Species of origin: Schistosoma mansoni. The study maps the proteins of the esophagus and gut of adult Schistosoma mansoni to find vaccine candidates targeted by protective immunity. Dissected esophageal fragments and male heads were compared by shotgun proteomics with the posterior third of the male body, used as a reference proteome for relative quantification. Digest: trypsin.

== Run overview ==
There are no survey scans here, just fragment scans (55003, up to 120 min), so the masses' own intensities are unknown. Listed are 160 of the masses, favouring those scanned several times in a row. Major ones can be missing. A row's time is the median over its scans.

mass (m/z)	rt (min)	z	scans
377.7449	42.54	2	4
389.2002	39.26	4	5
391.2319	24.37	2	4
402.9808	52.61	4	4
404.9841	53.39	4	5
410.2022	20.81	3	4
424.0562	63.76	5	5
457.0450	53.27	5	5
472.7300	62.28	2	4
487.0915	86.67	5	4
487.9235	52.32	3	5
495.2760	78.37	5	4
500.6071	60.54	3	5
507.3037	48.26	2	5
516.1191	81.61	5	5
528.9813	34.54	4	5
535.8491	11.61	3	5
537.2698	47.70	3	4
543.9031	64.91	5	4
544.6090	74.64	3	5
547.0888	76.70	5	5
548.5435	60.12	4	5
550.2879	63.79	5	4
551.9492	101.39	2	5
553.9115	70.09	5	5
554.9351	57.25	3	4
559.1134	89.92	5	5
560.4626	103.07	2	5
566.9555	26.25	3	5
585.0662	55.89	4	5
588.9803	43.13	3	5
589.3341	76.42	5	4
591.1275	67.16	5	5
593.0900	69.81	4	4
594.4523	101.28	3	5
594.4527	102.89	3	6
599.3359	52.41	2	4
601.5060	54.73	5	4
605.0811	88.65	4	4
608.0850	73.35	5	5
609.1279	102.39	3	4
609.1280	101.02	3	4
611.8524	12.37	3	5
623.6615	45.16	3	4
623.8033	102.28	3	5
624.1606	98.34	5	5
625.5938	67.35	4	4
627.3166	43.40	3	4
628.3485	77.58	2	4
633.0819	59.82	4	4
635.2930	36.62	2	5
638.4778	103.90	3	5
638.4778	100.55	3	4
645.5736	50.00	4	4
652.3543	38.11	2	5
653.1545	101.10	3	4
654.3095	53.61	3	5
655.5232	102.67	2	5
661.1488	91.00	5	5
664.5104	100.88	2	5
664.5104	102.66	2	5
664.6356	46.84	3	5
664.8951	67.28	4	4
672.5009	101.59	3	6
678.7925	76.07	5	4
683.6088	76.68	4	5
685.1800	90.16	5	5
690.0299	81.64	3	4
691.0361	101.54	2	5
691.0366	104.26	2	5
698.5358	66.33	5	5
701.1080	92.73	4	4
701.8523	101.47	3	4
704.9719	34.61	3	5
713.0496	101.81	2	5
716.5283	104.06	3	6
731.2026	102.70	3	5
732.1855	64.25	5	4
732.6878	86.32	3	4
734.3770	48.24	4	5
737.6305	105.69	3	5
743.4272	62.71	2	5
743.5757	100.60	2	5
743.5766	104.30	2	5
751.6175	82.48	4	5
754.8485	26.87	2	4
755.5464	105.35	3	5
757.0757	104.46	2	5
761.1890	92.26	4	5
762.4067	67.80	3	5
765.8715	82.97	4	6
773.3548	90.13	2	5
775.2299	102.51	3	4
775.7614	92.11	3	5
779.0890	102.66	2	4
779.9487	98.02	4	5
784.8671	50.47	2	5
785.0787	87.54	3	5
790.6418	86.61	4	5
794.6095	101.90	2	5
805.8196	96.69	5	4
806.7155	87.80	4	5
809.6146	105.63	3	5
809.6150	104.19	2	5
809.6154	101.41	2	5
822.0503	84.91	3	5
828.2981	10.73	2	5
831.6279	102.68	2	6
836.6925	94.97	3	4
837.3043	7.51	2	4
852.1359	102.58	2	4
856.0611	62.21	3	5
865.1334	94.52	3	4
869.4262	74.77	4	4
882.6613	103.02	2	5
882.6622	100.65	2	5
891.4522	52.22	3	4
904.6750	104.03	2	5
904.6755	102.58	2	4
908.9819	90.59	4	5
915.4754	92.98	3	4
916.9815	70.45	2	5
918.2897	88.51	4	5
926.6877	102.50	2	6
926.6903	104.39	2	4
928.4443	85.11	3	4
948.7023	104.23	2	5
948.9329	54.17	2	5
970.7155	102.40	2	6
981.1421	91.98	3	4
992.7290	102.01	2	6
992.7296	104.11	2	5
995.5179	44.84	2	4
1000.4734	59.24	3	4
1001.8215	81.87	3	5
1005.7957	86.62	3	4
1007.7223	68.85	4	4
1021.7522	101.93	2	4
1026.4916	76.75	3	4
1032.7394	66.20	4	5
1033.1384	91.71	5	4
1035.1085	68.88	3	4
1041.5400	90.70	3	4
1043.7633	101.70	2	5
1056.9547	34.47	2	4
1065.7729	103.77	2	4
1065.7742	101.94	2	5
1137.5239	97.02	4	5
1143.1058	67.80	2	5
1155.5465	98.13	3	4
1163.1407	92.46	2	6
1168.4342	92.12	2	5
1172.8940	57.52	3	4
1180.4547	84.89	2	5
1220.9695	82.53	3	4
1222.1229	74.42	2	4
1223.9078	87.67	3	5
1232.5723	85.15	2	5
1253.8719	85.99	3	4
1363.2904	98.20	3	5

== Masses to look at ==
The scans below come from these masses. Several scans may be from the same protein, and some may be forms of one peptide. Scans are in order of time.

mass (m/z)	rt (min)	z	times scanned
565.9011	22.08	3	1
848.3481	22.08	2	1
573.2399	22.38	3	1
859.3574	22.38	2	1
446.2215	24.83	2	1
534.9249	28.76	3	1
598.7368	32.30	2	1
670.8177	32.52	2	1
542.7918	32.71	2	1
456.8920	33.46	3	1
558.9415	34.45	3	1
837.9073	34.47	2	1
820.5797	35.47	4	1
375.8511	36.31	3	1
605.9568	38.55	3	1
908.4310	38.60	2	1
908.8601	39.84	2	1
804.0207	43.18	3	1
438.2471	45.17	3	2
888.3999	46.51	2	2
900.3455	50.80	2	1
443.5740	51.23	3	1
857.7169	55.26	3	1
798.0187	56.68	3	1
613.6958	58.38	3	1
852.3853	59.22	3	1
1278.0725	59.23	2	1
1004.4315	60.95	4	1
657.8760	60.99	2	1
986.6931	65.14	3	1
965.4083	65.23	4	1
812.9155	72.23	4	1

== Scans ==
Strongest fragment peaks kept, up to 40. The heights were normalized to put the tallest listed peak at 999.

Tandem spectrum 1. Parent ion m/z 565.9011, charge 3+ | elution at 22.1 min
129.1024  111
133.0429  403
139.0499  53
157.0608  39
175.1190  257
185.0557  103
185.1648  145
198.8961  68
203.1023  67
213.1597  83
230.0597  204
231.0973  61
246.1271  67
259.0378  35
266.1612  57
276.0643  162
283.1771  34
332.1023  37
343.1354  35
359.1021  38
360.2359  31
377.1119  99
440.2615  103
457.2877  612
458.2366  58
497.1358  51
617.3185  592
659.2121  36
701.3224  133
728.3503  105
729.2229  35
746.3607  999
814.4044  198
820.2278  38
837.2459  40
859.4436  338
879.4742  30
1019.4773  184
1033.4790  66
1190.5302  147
Proposed peptide: C(cam)DTEGNC(cam)IEC(cam)PGKR
Conf.: near certain
Marked peaks: 133.0429: a(1); 175.1190: y(1); 203.1023: internal TE-CO; 231.0973: internal TE; 276.0643: b(2); 283.1771: internal PGK; 332.1023: internal GNC(cam); 359.1021: b(3)-H2O; 360.2359: y(3); 377.1119: b(3); 440.2615: y(4)-NH3; 457.2877: y(4); 617.3185: y(5); 659.2121: b(6)-H2O; 728.3503: y(6)-H2O; 746.3607: y(6); 820.2278: b(7)-NH3; 837.2459: b(7); 859.4436: y(7); 1019.4773: y(8); 1190.5302: y(10)

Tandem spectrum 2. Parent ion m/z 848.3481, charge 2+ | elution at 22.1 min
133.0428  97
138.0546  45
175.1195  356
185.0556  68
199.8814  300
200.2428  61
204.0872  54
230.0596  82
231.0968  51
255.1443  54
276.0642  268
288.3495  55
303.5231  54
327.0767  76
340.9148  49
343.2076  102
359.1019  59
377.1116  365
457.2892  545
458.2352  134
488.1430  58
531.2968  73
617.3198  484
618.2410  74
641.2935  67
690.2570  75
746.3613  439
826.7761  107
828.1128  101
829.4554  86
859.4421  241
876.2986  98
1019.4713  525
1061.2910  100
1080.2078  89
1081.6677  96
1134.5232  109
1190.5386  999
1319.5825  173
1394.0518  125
Same neutral mass as scan 1, at another charge and at about the same time. Recurring here: that scan's b(3), y(1), y(4), y(5), y(6), y(7), y(8) and y(10).
Proposed peptide: C(cam)DTEGNC(cam)IEC(cam)PGKR
Conf.: near certain
Marked peaks: 133.0428: a(1); 175.1195: y(1); 231.0968: internal TE; 276.0642: b(2); 343.2076: y(3)-NH3; 359.1019: b(3)-H2O; 377.1116: b(3); 457.2892: y(4); 488.1430: b(4)-H2O; 617.3198: y(5); 746.3613: y(6); 859.4421: y(7); 1019.4713: y(8); 1190.5386: y(10); 1319.5825: y(11)

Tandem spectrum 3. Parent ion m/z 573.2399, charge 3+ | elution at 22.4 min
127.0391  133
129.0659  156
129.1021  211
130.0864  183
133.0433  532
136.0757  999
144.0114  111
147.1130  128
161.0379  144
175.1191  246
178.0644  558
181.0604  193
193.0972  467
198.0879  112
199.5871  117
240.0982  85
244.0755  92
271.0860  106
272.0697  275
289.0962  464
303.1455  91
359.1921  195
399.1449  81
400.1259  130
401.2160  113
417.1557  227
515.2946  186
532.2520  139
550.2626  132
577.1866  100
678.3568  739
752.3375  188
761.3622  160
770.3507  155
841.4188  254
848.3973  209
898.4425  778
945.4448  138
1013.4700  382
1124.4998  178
Proposed peptide: C(cam)QQC(cam)QDGYYRPDK
Conf.: near certain
Marked peaks: 129.1021: y(1)-H2O; 130.0864: y(1)-NH3; 133.0433: a(1); 136.0757: immonium Y; 147.1130: y(1); 271.0860: b(2)-H2O; 272.0697: b(2)-NH3; 289.0962: b(2); 359.1921: y(3); 399.1449: b(3)-H2O; 400.1259: b(3)-NH3; 417.1557: b(3); 515.2946: y(4); 532.2520: internal YRPD; 577.1866: b(4); 678.3568: y(5); 841.4188: y(6); 898.4425: y(7); 1013.4700: y(8); 1124.4998: y(9)-NH3

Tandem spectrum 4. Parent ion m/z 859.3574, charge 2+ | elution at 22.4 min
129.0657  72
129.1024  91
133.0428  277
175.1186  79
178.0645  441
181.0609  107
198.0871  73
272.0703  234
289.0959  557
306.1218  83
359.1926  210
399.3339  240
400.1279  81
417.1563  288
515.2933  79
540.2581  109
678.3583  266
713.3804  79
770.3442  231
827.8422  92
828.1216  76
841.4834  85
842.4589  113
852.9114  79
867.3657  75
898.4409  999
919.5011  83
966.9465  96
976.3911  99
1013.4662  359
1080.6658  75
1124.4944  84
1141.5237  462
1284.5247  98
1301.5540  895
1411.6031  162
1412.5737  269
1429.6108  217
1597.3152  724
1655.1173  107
The same neutral mass as scan 3, at another charge and at about the same time. Recurring here: that scan's b(2), b(3), y(3), y(4), y(5), y(7) and y(8).
Proposed peptide: C(cam)QQC(cam)QDGYYRPDK
Conf.: near certain
Marked peaks: 129.1024: y(1)-H2O; 133.0428: a(1); 272.0703: b(2)-NH3; 289.0959: b(2); 359.1926: y(3); 400.1279: b(3)-NH3; 417.1563: b(3); 515.2933: y(4); 540.2581: internal GYYR; 678.3583: y(5); 898.4409: y(7); 1013.4662: y(8); 1124.4944: y(9)-NH3; 1141.5237: y(9); 1284.5247: y(10)-NH3; 1301.5540: y(10); 1411.6031: y(11)-H2O; 1412.5737: y(11)-NH3; 1429.6108: y(11)

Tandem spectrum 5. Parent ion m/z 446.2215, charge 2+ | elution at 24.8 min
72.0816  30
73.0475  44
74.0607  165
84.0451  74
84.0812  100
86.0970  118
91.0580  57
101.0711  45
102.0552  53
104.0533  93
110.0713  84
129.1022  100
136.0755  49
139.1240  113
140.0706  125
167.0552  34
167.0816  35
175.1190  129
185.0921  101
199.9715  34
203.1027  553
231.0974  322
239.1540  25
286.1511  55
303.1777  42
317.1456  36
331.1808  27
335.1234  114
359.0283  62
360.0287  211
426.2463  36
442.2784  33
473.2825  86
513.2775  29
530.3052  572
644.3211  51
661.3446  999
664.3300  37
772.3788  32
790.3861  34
Proposed peptide: TEMGGLQR
Conf.: near certain
Marked peaks: 74.0607: a(1); 84.0451: immonium E-H2O; 86.0970: immonium L/I; 101.0711: immonium Q; 102.0552: immonium E; 104.0533: immonium M; 175.1190: y(1); 203.1027: a(2); 231.0974: b(2); 286.1511: y(2)-NH3; 303.1777: y(2); 473.2825: y(4); 513.2775: y(5)-NH3; 530.3052: y(5); 644.3211: y(6)-NH3; 661.3446: y(6); 772.3788: y(7)-H2O; 790.3861: y(7)

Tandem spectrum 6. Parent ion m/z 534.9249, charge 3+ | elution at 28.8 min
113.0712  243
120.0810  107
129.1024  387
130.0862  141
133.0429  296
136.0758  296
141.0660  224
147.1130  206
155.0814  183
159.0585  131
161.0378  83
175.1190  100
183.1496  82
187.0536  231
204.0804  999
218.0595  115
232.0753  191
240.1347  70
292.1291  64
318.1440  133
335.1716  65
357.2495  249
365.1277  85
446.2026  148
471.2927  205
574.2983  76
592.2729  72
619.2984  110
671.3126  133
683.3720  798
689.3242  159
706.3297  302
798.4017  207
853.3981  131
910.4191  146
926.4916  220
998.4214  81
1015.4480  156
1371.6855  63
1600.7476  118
Proposed peptide: C(cam)APGYQKDPDNPLK
Conf.: near certain
Marked peaks: 129.1024: y(1)-H2O; 130.0862: y(1)-NH3; 133.0429: a(1); 136.0758: immonium Y; 147.1130: y(1); 155.0814: internal PG; 204.0804: a(2); 232.0753: b(2); 292.1291: internal YQ; 318.1440: internal PGY; 357.2495: y(3); 446.2026: internal PGYQ; 471.2927: y(4); 574.2983: internal PGYQK; 683.3720: y(6); 689.3242: internal PGYQKD; 798.4017: y(7); 926.4916: y(8); 1371.6855: y(12)
Probable second peptide in the scan: C(cam)GFSNAVC(cam)R, charge 2, m/z 535.73; its peaks: 175.1190: y(1); 218.0595: b(2); 365.1277: b(3); 619.2984: y(5); 706.3297: y(6); 853.3981: y(7); 910.4191: y(8)

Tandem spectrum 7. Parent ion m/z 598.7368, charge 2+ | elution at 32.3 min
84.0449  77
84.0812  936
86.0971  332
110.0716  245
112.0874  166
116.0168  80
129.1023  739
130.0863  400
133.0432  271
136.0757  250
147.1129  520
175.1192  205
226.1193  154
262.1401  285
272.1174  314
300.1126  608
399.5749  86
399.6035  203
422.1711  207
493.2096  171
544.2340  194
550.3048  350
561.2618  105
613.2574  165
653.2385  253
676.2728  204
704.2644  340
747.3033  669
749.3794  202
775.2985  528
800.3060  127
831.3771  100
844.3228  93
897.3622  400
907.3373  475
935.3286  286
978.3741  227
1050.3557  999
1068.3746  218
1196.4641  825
Proposed peptide: C(pyrocam)RPFC(cam)AC(cam)DK
Conf.: likely
Marked peaks: 84.0812: immonium K-NH3; 112.0874: immonium R-NH3; 116.0168: a(1); 129.1023: y(1)-H2O; 130.0863: y(1)-NH3; 133.0432: immonium C(cam); 147.1129: y(1); 262.1401: y(2); 272.1174: a(2); 300.1126: b(2); 422.1711: y(3); 493.2096: y(4); 544.2340: b(4); 561.2618: internal RPFC(cam); 653.2385: y(5); 676.2728: a(5); 704.2644: b(5); 747.3033: a(6); 775.2985: b(6); 800.3060: y(6); 897.3622: y(7); 907.3373: a(7); 935.3286: b(7); 1050.3557: b(8); 1196.4641: precursor

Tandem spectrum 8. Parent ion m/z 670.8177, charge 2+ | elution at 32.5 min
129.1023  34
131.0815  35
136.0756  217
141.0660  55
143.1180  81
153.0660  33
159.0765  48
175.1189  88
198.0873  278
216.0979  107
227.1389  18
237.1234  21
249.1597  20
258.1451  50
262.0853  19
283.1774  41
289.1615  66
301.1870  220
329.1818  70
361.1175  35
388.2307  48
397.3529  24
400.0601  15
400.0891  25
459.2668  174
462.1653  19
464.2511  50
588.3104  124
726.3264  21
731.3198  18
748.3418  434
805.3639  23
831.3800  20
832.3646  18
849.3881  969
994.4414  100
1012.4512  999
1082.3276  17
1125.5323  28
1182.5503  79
Proposed peptide: ASGLYTC(cam)EAVNR
Conf.: near certain
Marked peaks: 131.0815: a(2); 136.0756: immonium Y; 141.0660: b(2)-H2O; 159.0765: b(2); 175.1189: y(1); 198.0873: b(3)-H2O; 216.0979: b(3); 258.1451: internal SGL; 262.0853: internal TC(cam); 289.1615: y(2); 301.1870: a(4); 329.1818: b(4); 361.1175: internal C(cam)EA; 388.2307: y(3); 459.2668: y(4); 462.1653: internal TC(cam)EA; 588.3104: y(5); 731.3198: y(6)-NH3; 748.3418: y(6); 831.3800: y(7)-H2O; 832.3646: y(7)-NH3; 849.3881: y(7); 994.4414: y(8)-H2O; 1012.4512: y(8); 1125.5323: y(9); 1182.5503: y(10)

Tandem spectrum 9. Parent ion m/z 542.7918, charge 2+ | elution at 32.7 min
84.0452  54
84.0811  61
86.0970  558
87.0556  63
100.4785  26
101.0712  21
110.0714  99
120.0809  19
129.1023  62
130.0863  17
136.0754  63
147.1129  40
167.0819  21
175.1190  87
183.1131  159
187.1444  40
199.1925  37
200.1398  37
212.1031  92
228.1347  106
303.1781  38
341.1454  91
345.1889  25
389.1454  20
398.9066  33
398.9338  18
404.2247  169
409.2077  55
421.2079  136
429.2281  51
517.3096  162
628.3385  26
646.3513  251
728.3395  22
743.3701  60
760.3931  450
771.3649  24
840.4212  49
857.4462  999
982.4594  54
Proposed peptide: LNPNELTQR
Conf.: near certain
Marked peaks: 84.0452: immonium E-H2O; 86.0970: immonium L/I; 87.0556: immonium N; 101.0712: immonium Q; 175.1190: y(1); 200.1398: a(2); 212.1031: internal NP; 228.1347: b(2); 303.1781: y(2); 341.1454: internal PNE; 404.2247: y(3); 429.2281: y(7)^2; 517.3096: y(4); 628.3385: y(5)-H2O; 646.3513: y(5); 743.3701: y(6)-NH3; 760.3931: y(6); 840.4212: y(7)-NH3; 857.4462: y(7)

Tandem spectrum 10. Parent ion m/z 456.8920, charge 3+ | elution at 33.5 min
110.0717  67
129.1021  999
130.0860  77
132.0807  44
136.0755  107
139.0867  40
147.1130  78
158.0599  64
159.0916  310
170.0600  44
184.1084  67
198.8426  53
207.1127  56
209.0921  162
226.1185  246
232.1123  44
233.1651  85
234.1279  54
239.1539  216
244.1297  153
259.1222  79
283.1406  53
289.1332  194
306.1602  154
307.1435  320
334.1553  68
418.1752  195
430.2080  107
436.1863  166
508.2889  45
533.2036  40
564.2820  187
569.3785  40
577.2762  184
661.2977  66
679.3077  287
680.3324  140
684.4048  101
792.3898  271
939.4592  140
Proposed peptide: DKWFIDKEC(cam)K
Conf.: near certain
Marked peaks: 129.1021: y(1)-H2O; 130.0860: y(1)-NH3; 147.1130: y(1); 159.0916: immonium W; 226.1185: b(2)-H2O; 244.1297: b(2); 289.1332: y(2)-H2O; 306.1602: internal WF-CO; 307.1435: y(2); 334.1553: internal WF; 418.1752: y(3)-H2O; 430.2080: b(3); 436.1863: y(3); 533.2036: internal DKEC(cam); 564.2820: y(4); 577.2762: b(4); 661.2977: y(5)-H2O; 679.3077: y(5); 792.3898: y(6); 939.4592: y(7)

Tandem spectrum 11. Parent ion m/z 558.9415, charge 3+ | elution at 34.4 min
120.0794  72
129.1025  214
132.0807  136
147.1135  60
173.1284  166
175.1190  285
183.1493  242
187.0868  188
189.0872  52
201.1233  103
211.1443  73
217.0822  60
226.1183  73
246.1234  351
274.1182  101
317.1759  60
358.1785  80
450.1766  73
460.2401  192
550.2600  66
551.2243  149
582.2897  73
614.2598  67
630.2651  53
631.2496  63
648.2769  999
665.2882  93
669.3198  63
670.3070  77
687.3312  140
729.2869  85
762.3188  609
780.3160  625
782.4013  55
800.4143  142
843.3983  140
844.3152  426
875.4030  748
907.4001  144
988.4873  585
Proposed peptide: ISEDNKLLNPTC(cam)DR
Conf.: near certain
Marked peaks: 173.1284: a(2); 175.1190: y(1); 189.0872: internal SE-CO; 201.1233: b(2); 217.0822: internal SE; 450.1766: y(3); 551.2243: y(4); 630.2651: y(5)-H2O; 631.2496: y(5)-NH3; 648.2769: y(5); 669.3198: b(6)-H2O; 670.3070: b(6)-NH3; 687.3312: b(6); 762.3188: y(6); 782.4013: b(7)-H2O; 800.4143: b(7); 875.4030: y(7); 988.4873: y(8)

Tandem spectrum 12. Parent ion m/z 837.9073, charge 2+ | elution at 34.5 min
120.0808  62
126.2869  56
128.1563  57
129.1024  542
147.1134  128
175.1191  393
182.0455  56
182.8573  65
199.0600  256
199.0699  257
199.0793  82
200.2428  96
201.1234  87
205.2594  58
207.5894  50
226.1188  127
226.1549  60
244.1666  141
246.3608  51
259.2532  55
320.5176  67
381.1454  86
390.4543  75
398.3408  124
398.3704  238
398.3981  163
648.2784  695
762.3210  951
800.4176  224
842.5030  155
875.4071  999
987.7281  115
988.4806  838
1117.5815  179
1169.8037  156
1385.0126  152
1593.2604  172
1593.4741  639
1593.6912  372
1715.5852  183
Same neutral mass as scan 11, at another charge and at about the same time. The peaks in common include that scan's b(2), b(7), y(1), y(5), y(6), y(7) and y(8).
Proposed peptide: ISEDNKLLNPTC(cam)DR
Conf.: very likely
Marked peaks: 175.1191: y(1); 201.1234: b(2); 648.2784: y(5); 762.3210: y(6); 800.4176: b(7); 875.4071: y(7); 988.4806: y(8)

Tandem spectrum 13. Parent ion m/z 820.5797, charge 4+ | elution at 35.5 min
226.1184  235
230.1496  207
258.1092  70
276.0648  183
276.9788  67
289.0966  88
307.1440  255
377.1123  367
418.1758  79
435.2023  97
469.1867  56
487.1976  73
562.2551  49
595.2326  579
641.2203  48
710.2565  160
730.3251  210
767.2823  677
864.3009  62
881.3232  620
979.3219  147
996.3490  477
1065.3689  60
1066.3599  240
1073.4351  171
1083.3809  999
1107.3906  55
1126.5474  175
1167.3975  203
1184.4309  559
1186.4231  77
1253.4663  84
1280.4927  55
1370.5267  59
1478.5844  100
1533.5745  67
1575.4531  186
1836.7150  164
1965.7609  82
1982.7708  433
Proposed peptide: C(cam)DTKPQPMDC(cam)HYYGTQLTSDNGDC(cam)QC(cam)K
Conf.: near certain
Marked peaks: 226.1184: internal PQ; 230.1496: internal TK; 276.0648: b(2); 289.0966: internal C(cam)Q; 307.1440: y(2); 377.1123: b(3); 418.1758: y(3)-NH3; 435.2023: y(3); 487.1976: b(4)-H2O; 595.2326: y(4); 641.2203: internal PMDC(cam)H; 710.2565: y(5); 730.3251: b(6); 767.2823: y(6); 864.3009: y(7)-NH3; 881.3232: y(7); 979.3219: y(8)-NH3; 996.3490: y(8); 1065.3689: y(9)-H2O; 1066.3599: y(9)-NH3; 1073.4351: b(9); 1083.3809: y(9); 1167.3975: y(10)-NH3; 1184.4309: y(10); 1280.4927: y(11)-NH3; 1370.5267: b(11); 1836.7150: b(15)-H2O; 1965.7609: b(16)-NH3; 1982.7708: b(16)

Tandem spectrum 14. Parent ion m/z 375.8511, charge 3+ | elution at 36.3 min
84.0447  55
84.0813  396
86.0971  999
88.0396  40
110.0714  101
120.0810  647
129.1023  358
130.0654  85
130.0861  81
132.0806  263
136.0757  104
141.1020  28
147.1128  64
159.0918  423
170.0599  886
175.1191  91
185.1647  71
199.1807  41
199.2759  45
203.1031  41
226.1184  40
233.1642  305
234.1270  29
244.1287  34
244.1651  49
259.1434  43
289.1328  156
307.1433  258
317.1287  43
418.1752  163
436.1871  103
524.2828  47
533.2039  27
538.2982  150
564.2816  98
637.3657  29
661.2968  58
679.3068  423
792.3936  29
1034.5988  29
Against scan 10, the neutral mass is about 243.12 Da lighter. Recurring here: that scan's y(1), y(2), y(3), y(4), y(5) and y(6).
Proposed peptide: WFIDKEC(cam)K
Conf.: near certain
Marked peaks: 84.0447: immonium E-H2O; 84.0813: immonium K-NH3; 86.0971: immonium L/I; 88.0396: immonium D; 120.0810: immonium F; 129.1023: y(1)-H2O; 130.0861: y(1)-NH3; 147.1128: y(1); 159.0918: immonium W; 244.1287: internal DK; 289.1328: y(2)-H2O; 307.1433: y(2); 418.1752: y(3)-H2O; 436.1871: y(3); 533.2039: internal DKEC(cam); 564.2816: y(4); 661.2968: y(5)-H2O; 679.3068: y(5); 792.3936: y(6)

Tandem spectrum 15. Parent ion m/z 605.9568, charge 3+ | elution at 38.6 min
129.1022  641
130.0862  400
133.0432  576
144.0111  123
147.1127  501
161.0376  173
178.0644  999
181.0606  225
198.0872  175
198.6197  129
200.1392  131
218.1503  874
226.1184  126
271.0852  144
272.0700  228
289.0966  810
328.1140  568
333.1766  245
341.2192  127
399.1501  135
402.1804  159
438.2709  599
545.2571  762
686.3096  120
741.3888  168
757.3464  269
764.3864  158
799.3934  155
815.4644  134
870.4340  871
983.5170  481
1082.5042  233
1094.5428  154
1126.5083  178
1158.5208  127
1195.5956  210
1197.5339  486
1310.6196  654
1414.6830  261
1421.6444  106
Proposed peptide: C(cam)QLAIDRGDELPDDAK
Conf.: very likely
Marked peaks: 129.1022: y(1)-H2O; 130.0862: y(1)-NH3; 133.0432: a(1); 147.1127: y(1); 200.1392: y(2)-H2O; 218.1503: y(2); 271.0852: b(2)-H2O; 272.0700: b(2)-NH3; 289.0966: b(2); 328.1140: internal PDD; 333.1766: y(3); 399.1501: internal PDDA; 402.1804: b(3); 545.2571: y(5); 764.3864: y(14)^2; 1158.5208: b(10); 1414.6830: y(13)

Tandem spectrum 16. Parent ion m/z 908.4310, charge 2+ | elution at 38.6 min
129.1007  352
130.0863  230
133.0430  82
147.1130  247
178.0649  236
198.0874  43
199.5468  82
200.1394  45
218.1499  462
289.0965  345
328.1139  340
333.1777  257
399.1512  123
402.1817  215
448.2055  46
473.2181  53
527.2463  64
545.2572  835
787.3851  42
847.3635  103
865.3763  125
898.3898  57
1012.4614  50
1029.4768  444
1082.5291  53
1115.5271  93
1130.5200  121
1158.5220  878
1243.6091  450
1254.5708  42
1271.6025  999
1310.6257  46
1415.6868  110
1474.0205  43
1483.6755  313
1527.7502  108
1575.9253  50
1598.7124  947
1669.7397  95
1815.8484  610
Same neutral mass as scan 15, at another charge and at about the same time. Shared peaks include that scan's b(2), b(3), b(10), y(1), y(2), y(3) and y(5).
Proposed peptide: C(cam)QLAIDRGDELPDDAK
Conf.: near certain
Marked peaks: 129.1007: y(1)-H2O; 130.0863: y(1)-NH3; 133.0430: a(1); 147.1130: y(1); 200.1394: y(2)-H2O; 218.1499: y(2); 289.0965: b(2); 328.1139: internal PDD; 333.1777: y(3); 399.1512: internal PDDA; 402.1817: b(3); 448.2055: y(4); 473.2181: b(4); 527.2463: y(5)-H2O; 545.2572: y(5); 787.3851: y(7); 1012.4614: b(9)-NH3; 1029.4768: b(9); 1115.5271: y(10); 1130.5200: a(10); 1158.5220: b(10); 1243.6091: a(11); 1254.5708: b(11)-NH3; 1271.6025: b(11); 1483.6755: b(13); 1527.7502: y(14); 1598.7124: b(14); 1669.7397: b(15); 1815.8484: precursor

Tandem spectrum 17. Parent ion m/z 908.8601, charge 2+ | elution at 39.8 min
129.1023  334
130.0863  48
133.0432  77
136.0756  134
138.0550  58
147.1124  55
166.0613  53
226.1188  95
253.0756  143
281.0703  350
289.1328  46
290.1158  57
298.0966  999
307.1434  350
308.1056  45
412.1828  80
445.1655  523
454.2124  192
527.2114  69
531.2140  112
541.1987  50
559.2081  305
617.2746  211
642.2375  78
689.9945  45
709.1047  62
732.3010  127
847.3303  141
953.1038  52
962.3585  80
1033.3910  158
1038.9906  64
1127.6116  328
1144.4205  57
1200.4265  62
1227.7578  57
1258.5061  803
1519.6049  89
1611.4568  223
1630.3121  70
Proposed peptide: C(cam)HFNPQADDDYFC(cam)K
Conf.: near certain
Marked peaks: 129.1023: y(1)-H2O; 130.0863: y(1)-NH3; 133.0432: a(1); 136.0756: immonium Y; 147.1124: y(1); 226.1188: internal PQ; 289.1328: y(2)-H2O; 290.1158: y(2)-NH3; 298.0966: b(2); 307.1434: y(2); 308.1056: internal FC(cam); 412.1828: internal PQAD; 445.1655: b(3); 454.2124: y(3); 527.2114: internal PQADD; 531.2140: a(4); 541.1987: b(4)-H2O; 559.2081: b(4); 617.2746: y(4); 642.2375: internal PQADDD; 732.3010: y(5); 847.3303: y(6); 962.3585: y(7); 1033.3910: y(8); 1144.4205: y(9)-NH3; 1200.4265: b(10); 1258.5061: y(10); 1519.6049: y(12)

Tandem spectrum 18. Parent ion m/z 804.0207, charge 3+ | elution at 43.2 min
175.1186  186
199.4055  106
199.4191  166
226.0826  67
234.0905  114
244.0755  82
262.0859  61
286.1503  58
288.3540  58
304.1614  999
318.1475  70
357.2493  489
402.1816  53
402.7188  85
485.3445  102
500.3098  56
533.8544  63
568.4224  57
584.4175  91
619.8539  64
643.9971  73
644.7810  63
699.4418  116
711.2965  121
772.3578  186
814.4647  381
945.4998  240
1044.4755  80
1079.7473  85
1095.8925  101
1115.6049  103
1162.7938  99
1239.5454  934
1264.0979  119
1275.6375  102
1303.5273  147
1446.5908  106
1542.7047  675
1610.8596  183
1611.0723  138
Proposed peptide: C(cam)TEC(cam)GVNENAC(cam)GLMN(deam)DVKPLK
Conf.: very likely
Marked peaks: 234.0905: a(2); 244.0755: b(2)-H2O; 262.0859: b(2); 357.2493: y(3); 402.1816: internal AC(cam)GL; 485.3445: y(4); 584.4175: y(5); 699.4418: y(6); 814.4647: y(7); 945.4998: y(8); 1115.6049: y(10); 1275.6375: y(11)

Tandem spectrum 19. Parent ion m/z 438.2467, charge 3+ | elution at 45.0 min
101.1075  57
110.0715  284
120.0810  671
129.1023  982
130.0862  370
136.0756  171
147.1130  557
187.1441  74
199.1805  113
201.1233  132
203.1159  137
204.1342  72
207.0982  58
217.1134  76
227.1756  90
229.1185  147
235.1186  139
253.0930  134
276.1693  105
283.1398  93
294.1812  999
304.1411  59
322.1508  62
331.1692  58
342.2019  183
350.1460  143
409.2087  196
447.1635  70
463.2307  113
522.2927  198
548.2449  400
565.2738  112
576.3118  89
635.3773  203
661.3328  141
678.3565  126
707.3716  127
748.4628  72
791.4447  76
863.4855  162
Proposed peptide: KSPHDLLLDFK
Conf.: near certain
Marked peaks: 101.1075: a(1); 110.0715: immonium H; 120.0810: immonium F; 129.1023: y(1)-H2O; 130.0862: y(1)-NH3; 147.1130: y(1); 199.1805: internal LL-CO; 201.1233: internal DL-CO; 217.1134: b(4)-NH3^2; 227.1756: internal LL; 229.1185: internal DL; 235.1186: internal PH; 253.0930: internal HD; 276.1693: y(2)-H2O; 283.1398: b(5)^2; 294.1812: y(2); 304.1411: internal SPH-H2O; 322.1508: internal SPH; 331.1692: b(6)-NH3^2; 342.2019: internal DLL; 350.1460: internal PHD; 409.2087: y(3); 463.2307: internal PHDL; 522.2927: y(4); 548.2449: b(5)-NH3; 565.2738: b(5); 576.3118: internal PHDLL; 635.3773: y(5); 661.3328: b(6)-NH3; 678.3565: b(6); 748.4628: y(6); 791.4447: b(7); 863.4855: y(7)

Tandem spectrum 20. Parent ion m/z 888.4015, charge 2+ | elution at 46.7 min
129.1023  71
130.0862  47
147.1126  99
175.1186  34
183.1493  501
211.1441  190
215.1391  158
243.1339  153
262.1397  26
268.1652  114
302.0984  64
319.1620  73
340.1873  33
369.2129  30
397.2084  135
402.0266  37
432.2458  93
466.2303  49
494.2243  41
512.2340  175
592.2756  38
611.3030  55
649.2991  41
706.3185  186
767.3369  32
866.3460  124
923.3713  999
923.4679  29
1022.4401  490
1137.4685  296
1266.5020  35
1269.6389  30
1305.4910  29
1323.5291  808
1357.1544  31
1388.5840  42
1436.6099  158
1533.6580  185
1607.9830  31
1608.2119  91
Proposed peptide: LEPLGEDVGC(cam)GGC(cam)LGDK
Conf.: near certain
Marked peaks: 129.1023: y(1)-H2O; 130.0862: y(1)-NH3; 147.1126: y(1); 183.1493: internal PL-CO; 211.1441: internal PL; 215.1391: a(2); 243.1339: b(2); 262.1397: y(2); 268.1652: internal PLG; 302.0984: internal GED; 319.1620: y(3); 340.1873: b(3); 397.2084: internal EPLG; 432.2458: y(4); 512.2340: internal PLGED; 592.2756: y(5); 611.3030: internal PLGEDV; 649.2991: y(6); 706.3185: y(7); 767.3369: y(15)^2; 866.3460: y(8); 923.3713: y(9); 1022.4401: y(10); 1137.4685: y(11); 1266.5020: y(12); 1323.5291: y(13); 1436.6099: y(14); 1533.6580: y(15)

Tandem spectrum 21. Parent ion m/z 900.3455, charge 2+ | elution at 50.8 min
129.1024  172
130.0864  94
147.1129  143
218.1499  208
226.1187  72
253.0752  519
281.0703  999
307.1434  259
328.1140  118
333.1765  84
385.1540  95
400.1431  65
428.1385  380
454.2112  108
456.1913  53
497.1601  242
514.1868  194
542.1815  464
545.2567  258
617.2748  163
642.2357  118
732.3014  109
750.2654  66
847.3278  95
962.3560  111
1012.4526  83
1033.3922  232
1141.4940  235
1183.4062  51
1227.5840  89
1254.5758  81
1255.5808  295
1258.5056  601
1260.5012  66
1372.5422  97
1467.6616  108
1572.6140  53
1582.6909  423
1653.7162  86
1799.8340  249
Relative to scan 17, this peptide measures about 17.03 Da lighter. Shared peaks include that scan's y(2), y(3), y(4), y(5), y(6), y(7), y(8) and y(10). Moved by the same mass: that scan's b(2) to 281.0703, b(3) to 428.1385, b(4) to 542.1815, b(10) to 1183.4062.
Proposed peptide: C(pyrocam)HFNPQADDDYFC(cam)K
Conf.: likely
Marked peaks: 129.1024: y(1)-H2O; 130.0864: y(1)-NH3; 147.1129: y(1); 226.1187: internal PQ; 253.0752: a(2); 281.0703: b(2); 307.1434: y(2); 400.1431: a(3); 428.1385: b(3); 454.2112: y(3); 514.1868: a(4); 542.1815: b(4); 617.2748: y(4); 642.2357: internal PQADDD; 732.3014: y(5); 750.2654: b(6)-NH3; 847.3278: y(6); 962.3560: y(7); 1033.3922: y(8); 1183.4062: b(10); 1258.5056: y(10); 1372.5422: y(11)

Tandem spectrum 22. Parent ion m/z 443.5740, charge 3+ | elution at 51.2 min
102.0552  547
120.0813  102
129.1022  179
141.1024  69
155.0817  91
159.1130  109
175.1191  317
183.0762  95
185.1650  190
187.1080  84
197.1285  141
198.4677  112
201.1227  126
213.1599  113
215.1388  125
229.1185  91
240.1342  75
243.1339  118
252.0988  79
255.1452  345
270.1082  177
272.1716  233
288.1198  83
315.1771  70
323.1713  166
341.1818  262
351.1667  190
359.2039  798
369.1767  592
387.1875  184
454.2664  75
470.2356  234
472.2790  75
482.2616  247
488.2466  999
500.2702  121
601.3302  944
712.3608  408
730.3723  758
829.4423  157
Proposed peptide: EASVIVELESPR
Conf.: near certain
Marked peaks: 102.0552: a(1); 159.1130: internal SV-CO; 175.1191: y(1); 183.0762: b(2)-H2O; 185.1650: internal VI-CO; 187.1080: internal SV; 201.1227: internal VE-CO; 213.1599: internal VI; 215.1388: internal EL-CO; 229.1185: internal VE; 243.1339: internal EL; 255.1452: y(2)-NH3; 270.1082: b(3)-H2O; 272.1716: y(2); 288.1198: b(3); 359.2039: y(3); 369.1767: b(4)-H2O; 387.1875: b(4); 470.2356: y(4)-H2O; 472.2790: a(5); 482.2616: b(5)-H2O; 488.2466: y(4); 500.2702: b(5); 601.3302: y(5); 712.3608: y(6)-H2O; 730.3723: y(6); 829.4423: y(7)

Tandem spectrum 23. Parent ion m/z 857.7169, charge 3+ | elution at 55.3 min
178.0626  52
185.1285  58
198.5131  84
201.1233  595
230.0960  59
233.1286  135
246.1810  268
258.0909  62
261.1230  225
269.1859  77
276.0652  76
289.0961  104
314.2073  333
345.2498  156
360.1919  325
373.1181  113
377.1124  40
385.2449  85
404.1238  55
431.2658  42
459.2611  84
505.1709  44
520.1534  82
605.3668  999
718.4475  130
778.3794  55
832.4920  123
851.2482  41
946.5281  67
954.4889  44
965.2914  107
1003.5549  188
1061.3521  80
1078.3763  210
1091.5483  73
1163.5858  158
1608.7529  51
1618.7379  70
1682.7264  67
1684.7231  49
Proposed peptide: SLLATDC(cam)QPC(cam)DM(ox)C(cam)GNNLPYVVK
Conf.: near certain
Marked peaks: 185.1285: internal LA; 201.1233: b(2); 230.0960: internal PC(cam)-CO; 233.1286: internal PY-CO; 246.1810: y(2); 258.0909: internal PC(cam); 261.1230: internal PY; 276.0652: internal DC(cam); 289.0961: internal C(cam)Q; 314.2073: b(3); 345.2498: y(3); 360.1919: internal PYV; 373.1181: internal PC(cam)D; 377.1124: internal TDC(cam); 385.2449: b(4); 404.1238: internal DC(cam)Q; 459.2611: internal PYVV; 505.1709: internal TDC(cam)Q; 520.1534: internal PC(cam)DM(ox); 605.3668: y(5); 718.4475: y(6); 832.4920: y(7); 946.5281: y(8); 1003.5549: y(9); 1163.5858: y(10); 1618.7379: y(14)-CH4SO; 1682.7264: y(14)

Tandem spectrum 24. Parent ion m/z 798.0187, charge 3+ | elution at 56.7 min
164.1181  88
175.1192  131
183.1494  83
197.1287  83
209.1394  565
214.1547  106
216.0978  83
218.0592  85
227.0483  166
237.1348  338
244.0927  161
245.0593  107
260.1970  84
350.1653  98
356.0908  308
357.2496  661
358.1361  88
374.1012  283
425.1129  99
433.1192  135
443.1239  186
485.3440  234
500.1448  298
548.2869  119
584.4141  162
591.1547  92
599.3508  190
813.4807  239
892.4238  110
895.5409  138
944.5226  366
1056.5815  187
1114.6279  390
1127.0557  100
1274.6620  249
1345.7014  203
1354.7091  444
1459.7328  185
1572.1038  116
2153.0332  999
Compared with scan 18, the neutral mass is about 18.01 Da lighter. The peaks in common include scan 18's y(3), y(4) and y(5).
Proposed peptide: C(pyrocam)TEC(cam)GVNENAC(cam)GLMNDVKPLK
Conf.: likely
Marked peaks: 216.0978: internal NE-CO; 218.0592: internal C(cam)G; 227.0483: b(2)-H2O; 244.0927: internal NE; 245.0593: b(2); 260.1970: y(2); 356.0908: b(3)-H2O; 357.2496: y(3); 358.1361: internal NEN; 374.1012: b(3); 485.3440: y(4); 584.4141: y(5); 591.1547: b(5); 813.4807: y(7); 944.5226: y(8); 1114.6279: y(10); 1274.6620: y(11); 1345.7014: y(12); 1459.7328: y(13)

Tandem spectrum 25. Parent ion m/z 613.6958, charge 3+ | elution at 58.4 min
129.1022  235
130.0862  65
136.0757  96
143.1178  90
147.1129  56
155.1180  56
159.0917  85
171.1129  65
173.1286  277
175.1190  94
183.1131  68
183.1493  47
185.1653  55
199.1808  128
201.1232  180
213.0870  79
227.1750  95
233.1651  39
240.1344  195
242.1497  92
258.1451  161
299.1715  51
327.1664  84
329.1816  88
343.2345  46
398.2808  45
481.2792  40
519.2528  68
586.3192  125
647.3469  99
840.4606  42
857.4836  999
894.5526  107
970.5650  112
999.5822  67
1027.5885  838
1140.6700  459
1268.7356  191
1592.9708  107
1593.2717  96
Proposed peptide: LSGLSIQIGLPIKTNER
Conf.: near certain
Marked peaks: 143.1178: internal GL-CO; 171.1129: internal GL; 173.1286: a(2); 175.1190: y(1); 183.1131: b(2)-H2O; 201.1232: b(2); 240.1344: b(3)-H2O; 242.1497: internal IQ; 258.1451: b(3); 299.1715: internal QIG; 329.1816: internal SIQ; 343.2345: internal IKT; 519.2528: y(4); 647.3469: y(5); 840.4606: y(7)-NH3; 857.4836: y(7); 970.5650: y(8); 1027.5885: y(9); 1140.6700: y(10); 1268.7356: y(11)

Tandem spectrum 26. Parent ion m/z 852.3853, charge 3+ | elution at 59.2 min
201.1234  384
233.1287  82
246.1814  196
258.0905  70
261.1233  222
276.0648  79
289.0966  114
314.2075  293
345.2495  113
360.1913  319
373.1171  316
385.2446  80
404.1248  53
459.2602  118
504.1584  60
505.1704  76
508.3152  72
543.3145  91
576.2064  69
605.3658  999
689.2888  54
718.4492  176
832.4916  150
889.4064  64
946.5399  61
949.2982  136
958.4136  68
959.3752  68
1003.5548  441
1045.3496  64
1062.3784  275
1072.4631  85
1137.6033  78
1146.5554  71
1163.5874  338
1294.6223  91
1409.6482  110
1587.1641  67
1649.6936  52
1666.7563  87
Relative to scan 23, the neutral mass is about 15.99 Da lighter. Shared peaks include that scan's y(2), y(3), y(5), y(6), y(7), y(8), y(9) and y(10).
Proposed peptide: SLLATDC(cam)QPC(cam)DMC(cam)GNNLPYVVK
Conf.: near certain
Marked peaks: 201.1234: b(2); 233.1287: internal PY-CO; 246.1814: y(2); 258.0905: internal PC(cam); 261.1233: internal PY; 276.0648: internal DC(cam); 289.0966: internal C(cam)Q; 314.2075: b(3); 345.2495: y(3); 360.1913: internal PYV; 373.1171: internal PC(cam)D; 385.2446: b(4); 404.1248: internal DC(cam)Q; 459.2602: internal PYVV; 504.1584: internal PC(cam)DM; 505.1704: internal TDC(cam)Q; 508.3152: y(4); 605.3658: y(5); 718.4492: y(6); 832.4916: y(7); 889.4064: b(8); 946.5399: y(8); 1003.5548: y(9); 1146.5554: y(10)-NH3; 1163.5874: y(10); 1294.6223: y(11); 1409.6482: y(12)

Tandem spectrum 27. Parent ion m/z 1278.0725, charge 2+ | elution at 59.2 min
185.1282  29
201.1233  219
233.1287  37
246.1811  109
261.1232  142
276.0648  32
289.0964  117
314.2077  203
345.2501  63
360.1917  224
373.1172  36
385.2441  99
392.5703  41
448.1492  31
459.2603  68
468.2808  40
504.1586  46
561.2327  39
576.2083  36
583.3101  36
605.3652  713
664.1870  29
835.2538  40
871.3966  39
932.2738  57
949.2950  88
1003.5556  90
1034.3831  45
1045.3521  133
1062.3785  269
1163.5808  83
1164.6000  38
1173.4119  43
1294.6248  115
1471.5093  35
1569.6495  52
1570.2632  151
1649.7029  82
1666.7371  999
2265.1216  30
Same neutral mass as scan 26, in a different charge state and at about the same time. Shared peaks include that scan's b(3), b(4), y(2), y(3), y(5), y(9), y(10) and y(11).
Proposed peptide: SLLATDC(cam)QPC(cam)DMC(cam)GNNLPYVVK
Conf.: very likely
Marked peaks: 185.1282: internal LA; 201.1233: b(2); 233.1287: internal PY-CO; 246.1811: y(2); 261.1232: internal PY; 276.0648: internal DC(cam); 289.0964: internal C(cam)Q; 314.2077: b(3); 345.2501: y(3); 360.1917: internal PYV; 373.1172: internal PC(cam)D; 385.2441: b(4); 448.1492: internal ATDC(cam); 459.2603: internal PYVV; 468.2808: b(5)-H2O; 504.1586: internal PC(cam)DM; 583.3101: b(6)-H2O; 605.3652: y(5); 664.1870: internal PC(cam)DMC(cam); 871.3966: b(8)-H2O; 1003.5556: y(9); 1163.5808: y(10); 1294.6248: y(11); 1649.7029: y(14)-NH3; 1666.7371: y(14)

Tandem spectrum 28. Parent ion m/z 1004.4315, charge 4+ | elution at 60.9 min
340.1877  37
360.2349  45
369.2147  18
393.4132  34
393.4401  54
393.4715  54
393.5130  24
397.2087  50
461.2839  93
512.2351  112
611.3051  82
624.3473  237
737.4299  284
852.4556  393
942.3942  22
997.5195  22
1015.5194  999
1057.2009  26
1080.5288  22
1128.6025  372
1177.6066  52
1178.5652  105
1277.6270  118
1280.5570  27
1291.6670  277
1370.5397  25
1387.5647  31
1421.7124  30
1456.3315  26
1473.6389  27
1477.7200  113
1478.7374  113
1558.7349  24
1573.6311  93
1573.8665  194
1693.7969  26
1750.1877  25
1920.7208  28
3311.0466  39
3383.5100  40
Proposed peptide: LEPLGEDVGC(cam)GGC(cam)LGDKC(cam)DEC(cam)SEGEYIYDIYTGKR
Conf.: very likely
Marked peaks: 340.1877: b(3); 360.2349: y(3); 369.2147: y(6)^2; 397.2087: internal EPLG; 461.2839: y(4); 512.2351: internal PLGED; 611.3051: internal PLGEDV; 624.3473: y(5); 737.4299: y(6); 852.4556: y(7); 997.5195: y(8)-H2O; 1015.5194: y(8); 1128.6025: y(9); 1291.6670: y(10); 1477.7200: y(12); 1573.6311: b(28)-NH3^2; 1693.7969: y(14)

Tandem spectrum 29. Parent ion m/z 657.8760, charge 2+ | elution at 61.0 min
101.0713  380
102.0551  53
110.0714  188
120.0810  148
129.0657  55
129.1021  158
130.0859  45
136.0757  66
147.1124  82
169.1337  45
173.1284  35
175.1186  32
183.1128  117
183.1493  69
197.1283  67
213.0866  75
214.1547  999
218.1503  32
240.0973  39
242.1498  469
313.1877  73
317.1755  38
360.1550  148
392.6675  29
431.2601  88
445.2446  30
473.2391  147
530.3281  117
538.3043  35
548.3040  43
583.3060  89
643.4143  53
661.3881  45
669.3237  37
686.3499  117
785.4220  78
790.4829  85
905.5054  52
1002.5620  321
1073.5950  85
Proposed peptide: (cam)-ALAPDFLVNVAK
Conf.: very likely
Marked peaks: 101.0713: a(1); 120.0810: immonium F; 129.0657: b(1); 129.1021: y(1)-H2O; 130.0859: y(1)-NH3; 147.1124: y(1); 213.0866: internal PD; 214.1547: a(2); 218.1503: y(2); 242.1498: b(2); 313.1877: b(3); 360.1550: internal PDF; 431.2601: y(4); 473.2391: internal PDFL; 530.3281: y(5); 643.4143: y(6); 686.3499: internal PDFLVN; 785.4220: b(7); 790.4829: y(7); 905.5054: y(8); 1002.5620: y(9); 1073.5950: y(10)

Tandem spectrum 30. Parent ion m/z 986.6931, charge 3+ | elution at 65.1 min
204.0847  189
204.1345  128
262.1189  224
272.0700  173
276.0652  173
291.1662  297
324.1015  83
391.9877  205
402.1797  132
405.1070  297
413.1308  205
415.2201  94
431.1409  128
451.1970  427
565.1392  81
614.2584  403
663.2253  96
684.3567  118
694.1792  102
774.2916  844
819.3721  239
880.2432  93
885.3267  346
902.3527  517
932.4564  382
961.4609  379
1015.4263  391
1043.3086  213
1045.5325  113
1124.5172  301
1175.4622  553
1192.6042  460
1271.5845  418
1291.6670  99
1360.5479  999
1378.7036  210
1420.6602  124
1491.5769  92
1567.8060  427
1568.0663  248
Proposed peptide: C(cam)DEC(cam)EEGYFNYMGQC(cam)LQC(cam)YC(cam)SGK
Conf.: near certain
Marked peaks: 204.1345: y(2); 262.1189: internal FN; 276.0652: b(2); 291.1662: y(3); 324.1015: internal C(cam)Y; 402.1797: internal QC(cam)L; 405.1070: b(3); 451.1970: y(4); 565.1392: b(4); 614.2584: y(5); 694.1792: b(5); 774.2916: y(6); 880.2432: b(7); 885.3267: y(7)-NH3; 902.3527: y(7); 1015.4263: y(8); 1043.3086: b(8); 1175.4622: y(9); 1360.5479: y(11); 1491.5769: y(12)

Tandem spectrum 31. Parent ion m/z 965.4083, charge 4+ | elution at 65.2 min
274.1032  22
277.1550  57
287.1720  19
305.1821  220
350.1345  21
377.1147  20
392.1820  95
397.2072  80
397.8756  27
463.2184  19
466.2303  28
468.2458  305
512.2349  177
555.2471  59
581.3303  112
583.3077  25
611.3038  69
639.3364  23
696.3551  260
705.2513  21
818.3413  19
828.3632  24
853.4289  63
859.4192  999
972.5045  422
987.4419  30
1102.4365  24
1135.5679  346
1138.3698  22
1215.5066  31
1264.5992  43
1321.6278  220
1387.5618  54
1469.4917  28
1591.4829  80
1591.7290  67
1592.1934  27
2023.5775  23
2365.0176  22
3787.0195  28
Against scan 28, the neutral mass is about 156.09 Da lighter. Moved by the same mass: scan 28's y(4) to 305.1821 (y(3) here), y(5) to 468.2458 (y(4) here), y(6) to 581.3303 (y(5) here), y(7) to 696.3551 (y(6) here), y(8) to 859.4192 (y(7) here).
Proposed peptide: LEPLGEDVGC(cam)GGC(cam)LGDKC(cam)DEC(cam)SEGEYIYDIYTGK
Conf.: very likely
Marked peaks: 274.1032: internal SEG; 277.1550: internal YI; 287.1720: y(3)-H2O; 305.1821: y(3); 350.1345: internal GEY; 377.1147: internal EC(cam)S; 392.1820: internal IYD; 397.2072: internal EPLG; 463.2184: internal GEYI; 468.2458: y(4); 512.2349: internal PLGED; 555.2471: internal YIYD; 581.3303: y(5); 611.3038: internal PLGEDV; 639.3364: b(6); 696.3551: y(6); 853.4289: b(8); 859.4192: y(7); 972.5045: y(8); 1135.5679: y(9); 1264.5992: y(10); 1321.6278: y(11)

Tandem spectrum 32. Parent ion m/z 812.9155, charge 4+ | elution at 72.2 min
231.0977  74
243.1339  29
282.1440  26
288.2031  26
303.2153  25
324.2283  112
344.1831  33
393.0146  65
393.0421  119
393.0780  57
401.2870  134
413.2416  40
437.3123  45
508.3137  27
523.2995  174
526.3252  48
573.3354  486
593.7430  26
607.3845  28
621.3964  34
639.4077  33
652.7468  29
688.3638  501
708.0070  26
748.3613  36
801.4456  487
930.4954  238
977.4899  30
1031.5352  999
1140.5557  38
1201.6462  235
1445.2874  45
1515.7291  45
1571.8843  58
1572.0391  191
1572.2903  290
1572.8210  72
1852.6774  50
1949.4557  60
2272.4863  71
Proposed peptide: TTPIILSTYNQDGSIEEGQGITEIDGDILR
Conf.: very likely
Marked peaks: 231.0977: internal TE; 243.1339: internal IE; 282.1440: b(3)-H2O; 288.2031: y(2); 324.2283: internal PII; 344.1831: internal ITE; 401.2870: y(3); 413.2416: b(4); 437.3123: internal PIIL; 508.3137: b(5)-H2O; 526.3252: b(5); 573.3354: y(5); 621.3964: b(6)-H2O; 639.4077: b(6); 688.3638: y(6); 801.4456: y(7); 930.4954: y(8); 1031.5352: y(9); 1201.6462: y(11)

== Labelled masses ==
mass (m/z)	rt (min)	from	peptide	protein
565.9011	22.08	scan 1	C(cam)DTEGNC(cam)IEC(cam)PGKR	Basement membrane-specific heparan sulfate proteoglycan core protein (A0A5K4F322)
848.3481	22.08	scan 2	C(cam)DTEGNC(cam)IEC(cam)PGKR	Basement membrane-specific heparan sulfate proteoglycan core protein (A0A5K4F322)
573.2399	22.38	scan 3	C(cam)QQC(cam)QDGYYRPDK	Basement membrane-specific heparan sulfate proteoglycan core protein (A0A5K4F322)
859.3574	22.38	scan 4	C(cam)QQC(cam)QDGYYRPDK	Basement membrane-specific heparan sulfate proteoglycan core protein (A0A5K4F322)
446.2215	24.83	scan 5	TEMGGLQR	Basement membrane-specific heparan sulfate proteoglycan core protein (A0A5K4F322)
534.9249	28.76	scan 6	C(cam)APGYQKDPDNPLK	Basement membrane-specific heparan sulfate proteoglycan core protein (A0A5K4F322)
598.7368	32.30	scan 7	C(pyrocam)RPFC(cam)AC(cam)DK (uncertain)	Basement membrane-specific heparan sulfate proteoglycan core protein (A0A5K4F322), if the peptide is right
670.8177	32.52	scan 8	ASGLYTC(cam)EAVNR	Basement membrane-specific heparan sulfate proteoglycan core protein (A0A5K4F322)
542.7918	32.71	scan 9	LNPNELTQR	Basement membrane-specific heparan sulfate proteoglycan core protein (A0A5K4F322)
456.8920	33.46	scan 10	DKWFIDKEC(cam)K	Basement membrane-specific heparan sulfate proteoglycan core protein (A0A5K4F322)
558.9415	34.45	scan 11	ISEDNKLLNPTC(cam)DR	Basement membrane-specific heparan sulfate proteoglycan core protein (A0A5K4F322)
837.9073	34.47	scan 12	ISEDNKLLNPTC(cam)DR	Basement membrane-specific heparan sulfate proteoglycan core protein (A0A5K4F322)
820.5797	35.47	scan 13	C(cam)DTKPQPMDC(cam)HYYGTQLTSDNGDC(cam)QC(cam)K	Basement membrane-specific heparan sulfate proteoglycan core protein (A0A5K4F322)
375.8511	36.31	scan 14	WFIDKEC(cam)K	Basement membrane-specific heparan sulfate proteoglycan core protein (A0A5K4F322)
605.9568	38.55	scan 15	C(cam)QLAIDRGDELPDDAK	Basement membrane-specific heparan sulfate proteoglycan core protein (A0A5K4F322)
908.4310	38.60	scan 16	C(cam)QLAIDRGDELPDDAK	Basement membrane-specific heparan sulfate proteoglycan core protein (A0A5K4F322)
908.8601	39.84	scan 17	C(cam)HFNPQADDDYFC(cam)K	Basement membrane-specific heparan sulfate proteoglycan core protein (A0A5K4F322)
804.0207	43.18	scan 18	C(cam)TEC(cam)GVNENAC(cam)GLMN(deam)DVKPLK	Basement membrane-specific heparan sulfate proteoglycan core protein (A0A5K4F322)
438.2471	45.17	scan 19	KSPHDLLLDFK	Basement membrane-specific heparan sulfate proteoglycan core protein (A0A5K4F322)
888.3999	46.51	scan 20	LEPLGEDVGC(cam)GGC(cam)LGDK	Basement membrane-specific heparan sulfate proteoglycan core protein (A0A5K4F322)
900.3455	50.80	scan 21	C(pyrocam)HFNPQADDDYFC(cam)K (uncertain)	Basement membrane-specific heparan sulfate proteoglycan core protein (A0A5K4F322), if the peptide is right
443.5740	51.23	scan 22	EASVIVELESPR	Basement membrane-specific heparan sulfate proteoglycan core protein (A0A5K4F322)
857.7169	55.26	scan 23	SLLATDC(cam)QPC(cam)DM(ox)C(cam)GNNLPYVVK	Basement membrane-specific heparan sulfate proteoglycan core protein (A0A5K4F322)
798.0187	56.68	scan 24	C(pyrocam)TEC(cam)GVNENAC(cam)GLMNDVKPLK (uncertain)	Basement membrane-specific heparan sulfate proteoglycan core protein (A0A5K4F322), if the peptide is right
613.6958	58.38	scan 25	LSGLSIQIGLPIKTNER	Basement membrane-specific heparan sulfate proteoglycan core protein (A0A5K4F322)
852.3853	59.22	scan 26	SLLATDC(cam)QPC(cam)DMC(cam)GNNLPYVVK	Basement membrane-specific heparan sulfate proteoglycan core protein (A0A5K4F322)
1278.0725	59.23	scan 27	SLLATDC(cam)QPC(cam)DMC(cam)GNNLPYVVK	Basement membrane-specific heparan sulfate proteoglycan core protein (A0A5K4F322)
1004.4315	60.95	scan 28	LEPLGEDVGC(cam)GGC(cam)LGDKC(cam)DEC(cam)SEGEYIYDIYTGKR	Basement membrane-specific heparan sulfate proteoglycan core protein (A0A5K4F322)
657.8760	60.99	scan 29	(cam)-ALAPDFLVNVAK	Basement membrane-specific heparan sulfate proteoglycan core protein (A0A5K4F322)
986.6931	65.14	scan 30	C(cam)DEC(cam)EEGYFNYMGQC(cam)LQC(cam)YC(cam)SGK	Basement membrane-specific heparan sulfate proteoglycan core protein (A0A5K4F322)
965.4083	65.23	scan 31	LEPLGEDVGC(cam)GGC(cam)LGDKC(cam)DEC(cam)SEGEYIYDIYTGK	Basement membrane-specific heparan sulfate proteoglycan core protein (A0A5K4F322)
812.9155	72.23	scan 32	TTPIILSTYNQDGSIEEGQGITEIDGDILR	Basement membrane-specific heparan sulfate proteoglycan core protein (A0A5K4F322)

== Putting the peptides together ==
- Scans 1, 2, 3, 4, 5, 6, 8, 9, 10, 11, 12, 13, 14, 15, 16, 17, 18, 19, 20, 22, 23, 25, 26, 27, 28, 29, 30, 31 and 32: 23 peptides of Basement membrane-specific heparan sulfate proteoglycan core protein (A0A5K4F322). These scans cover residues 747-767, 912-923, 926-937, 976-1016, 1103-1112, 1187-1200, 1210-1223, 1228-1262, 1264-1277, 1280-1336, 1344-1366, 1383-1390, 1459-1479, 1556-1572 and 1620-1654 of its 6807 residues. Scans 7, 21 and 24 may belong here too.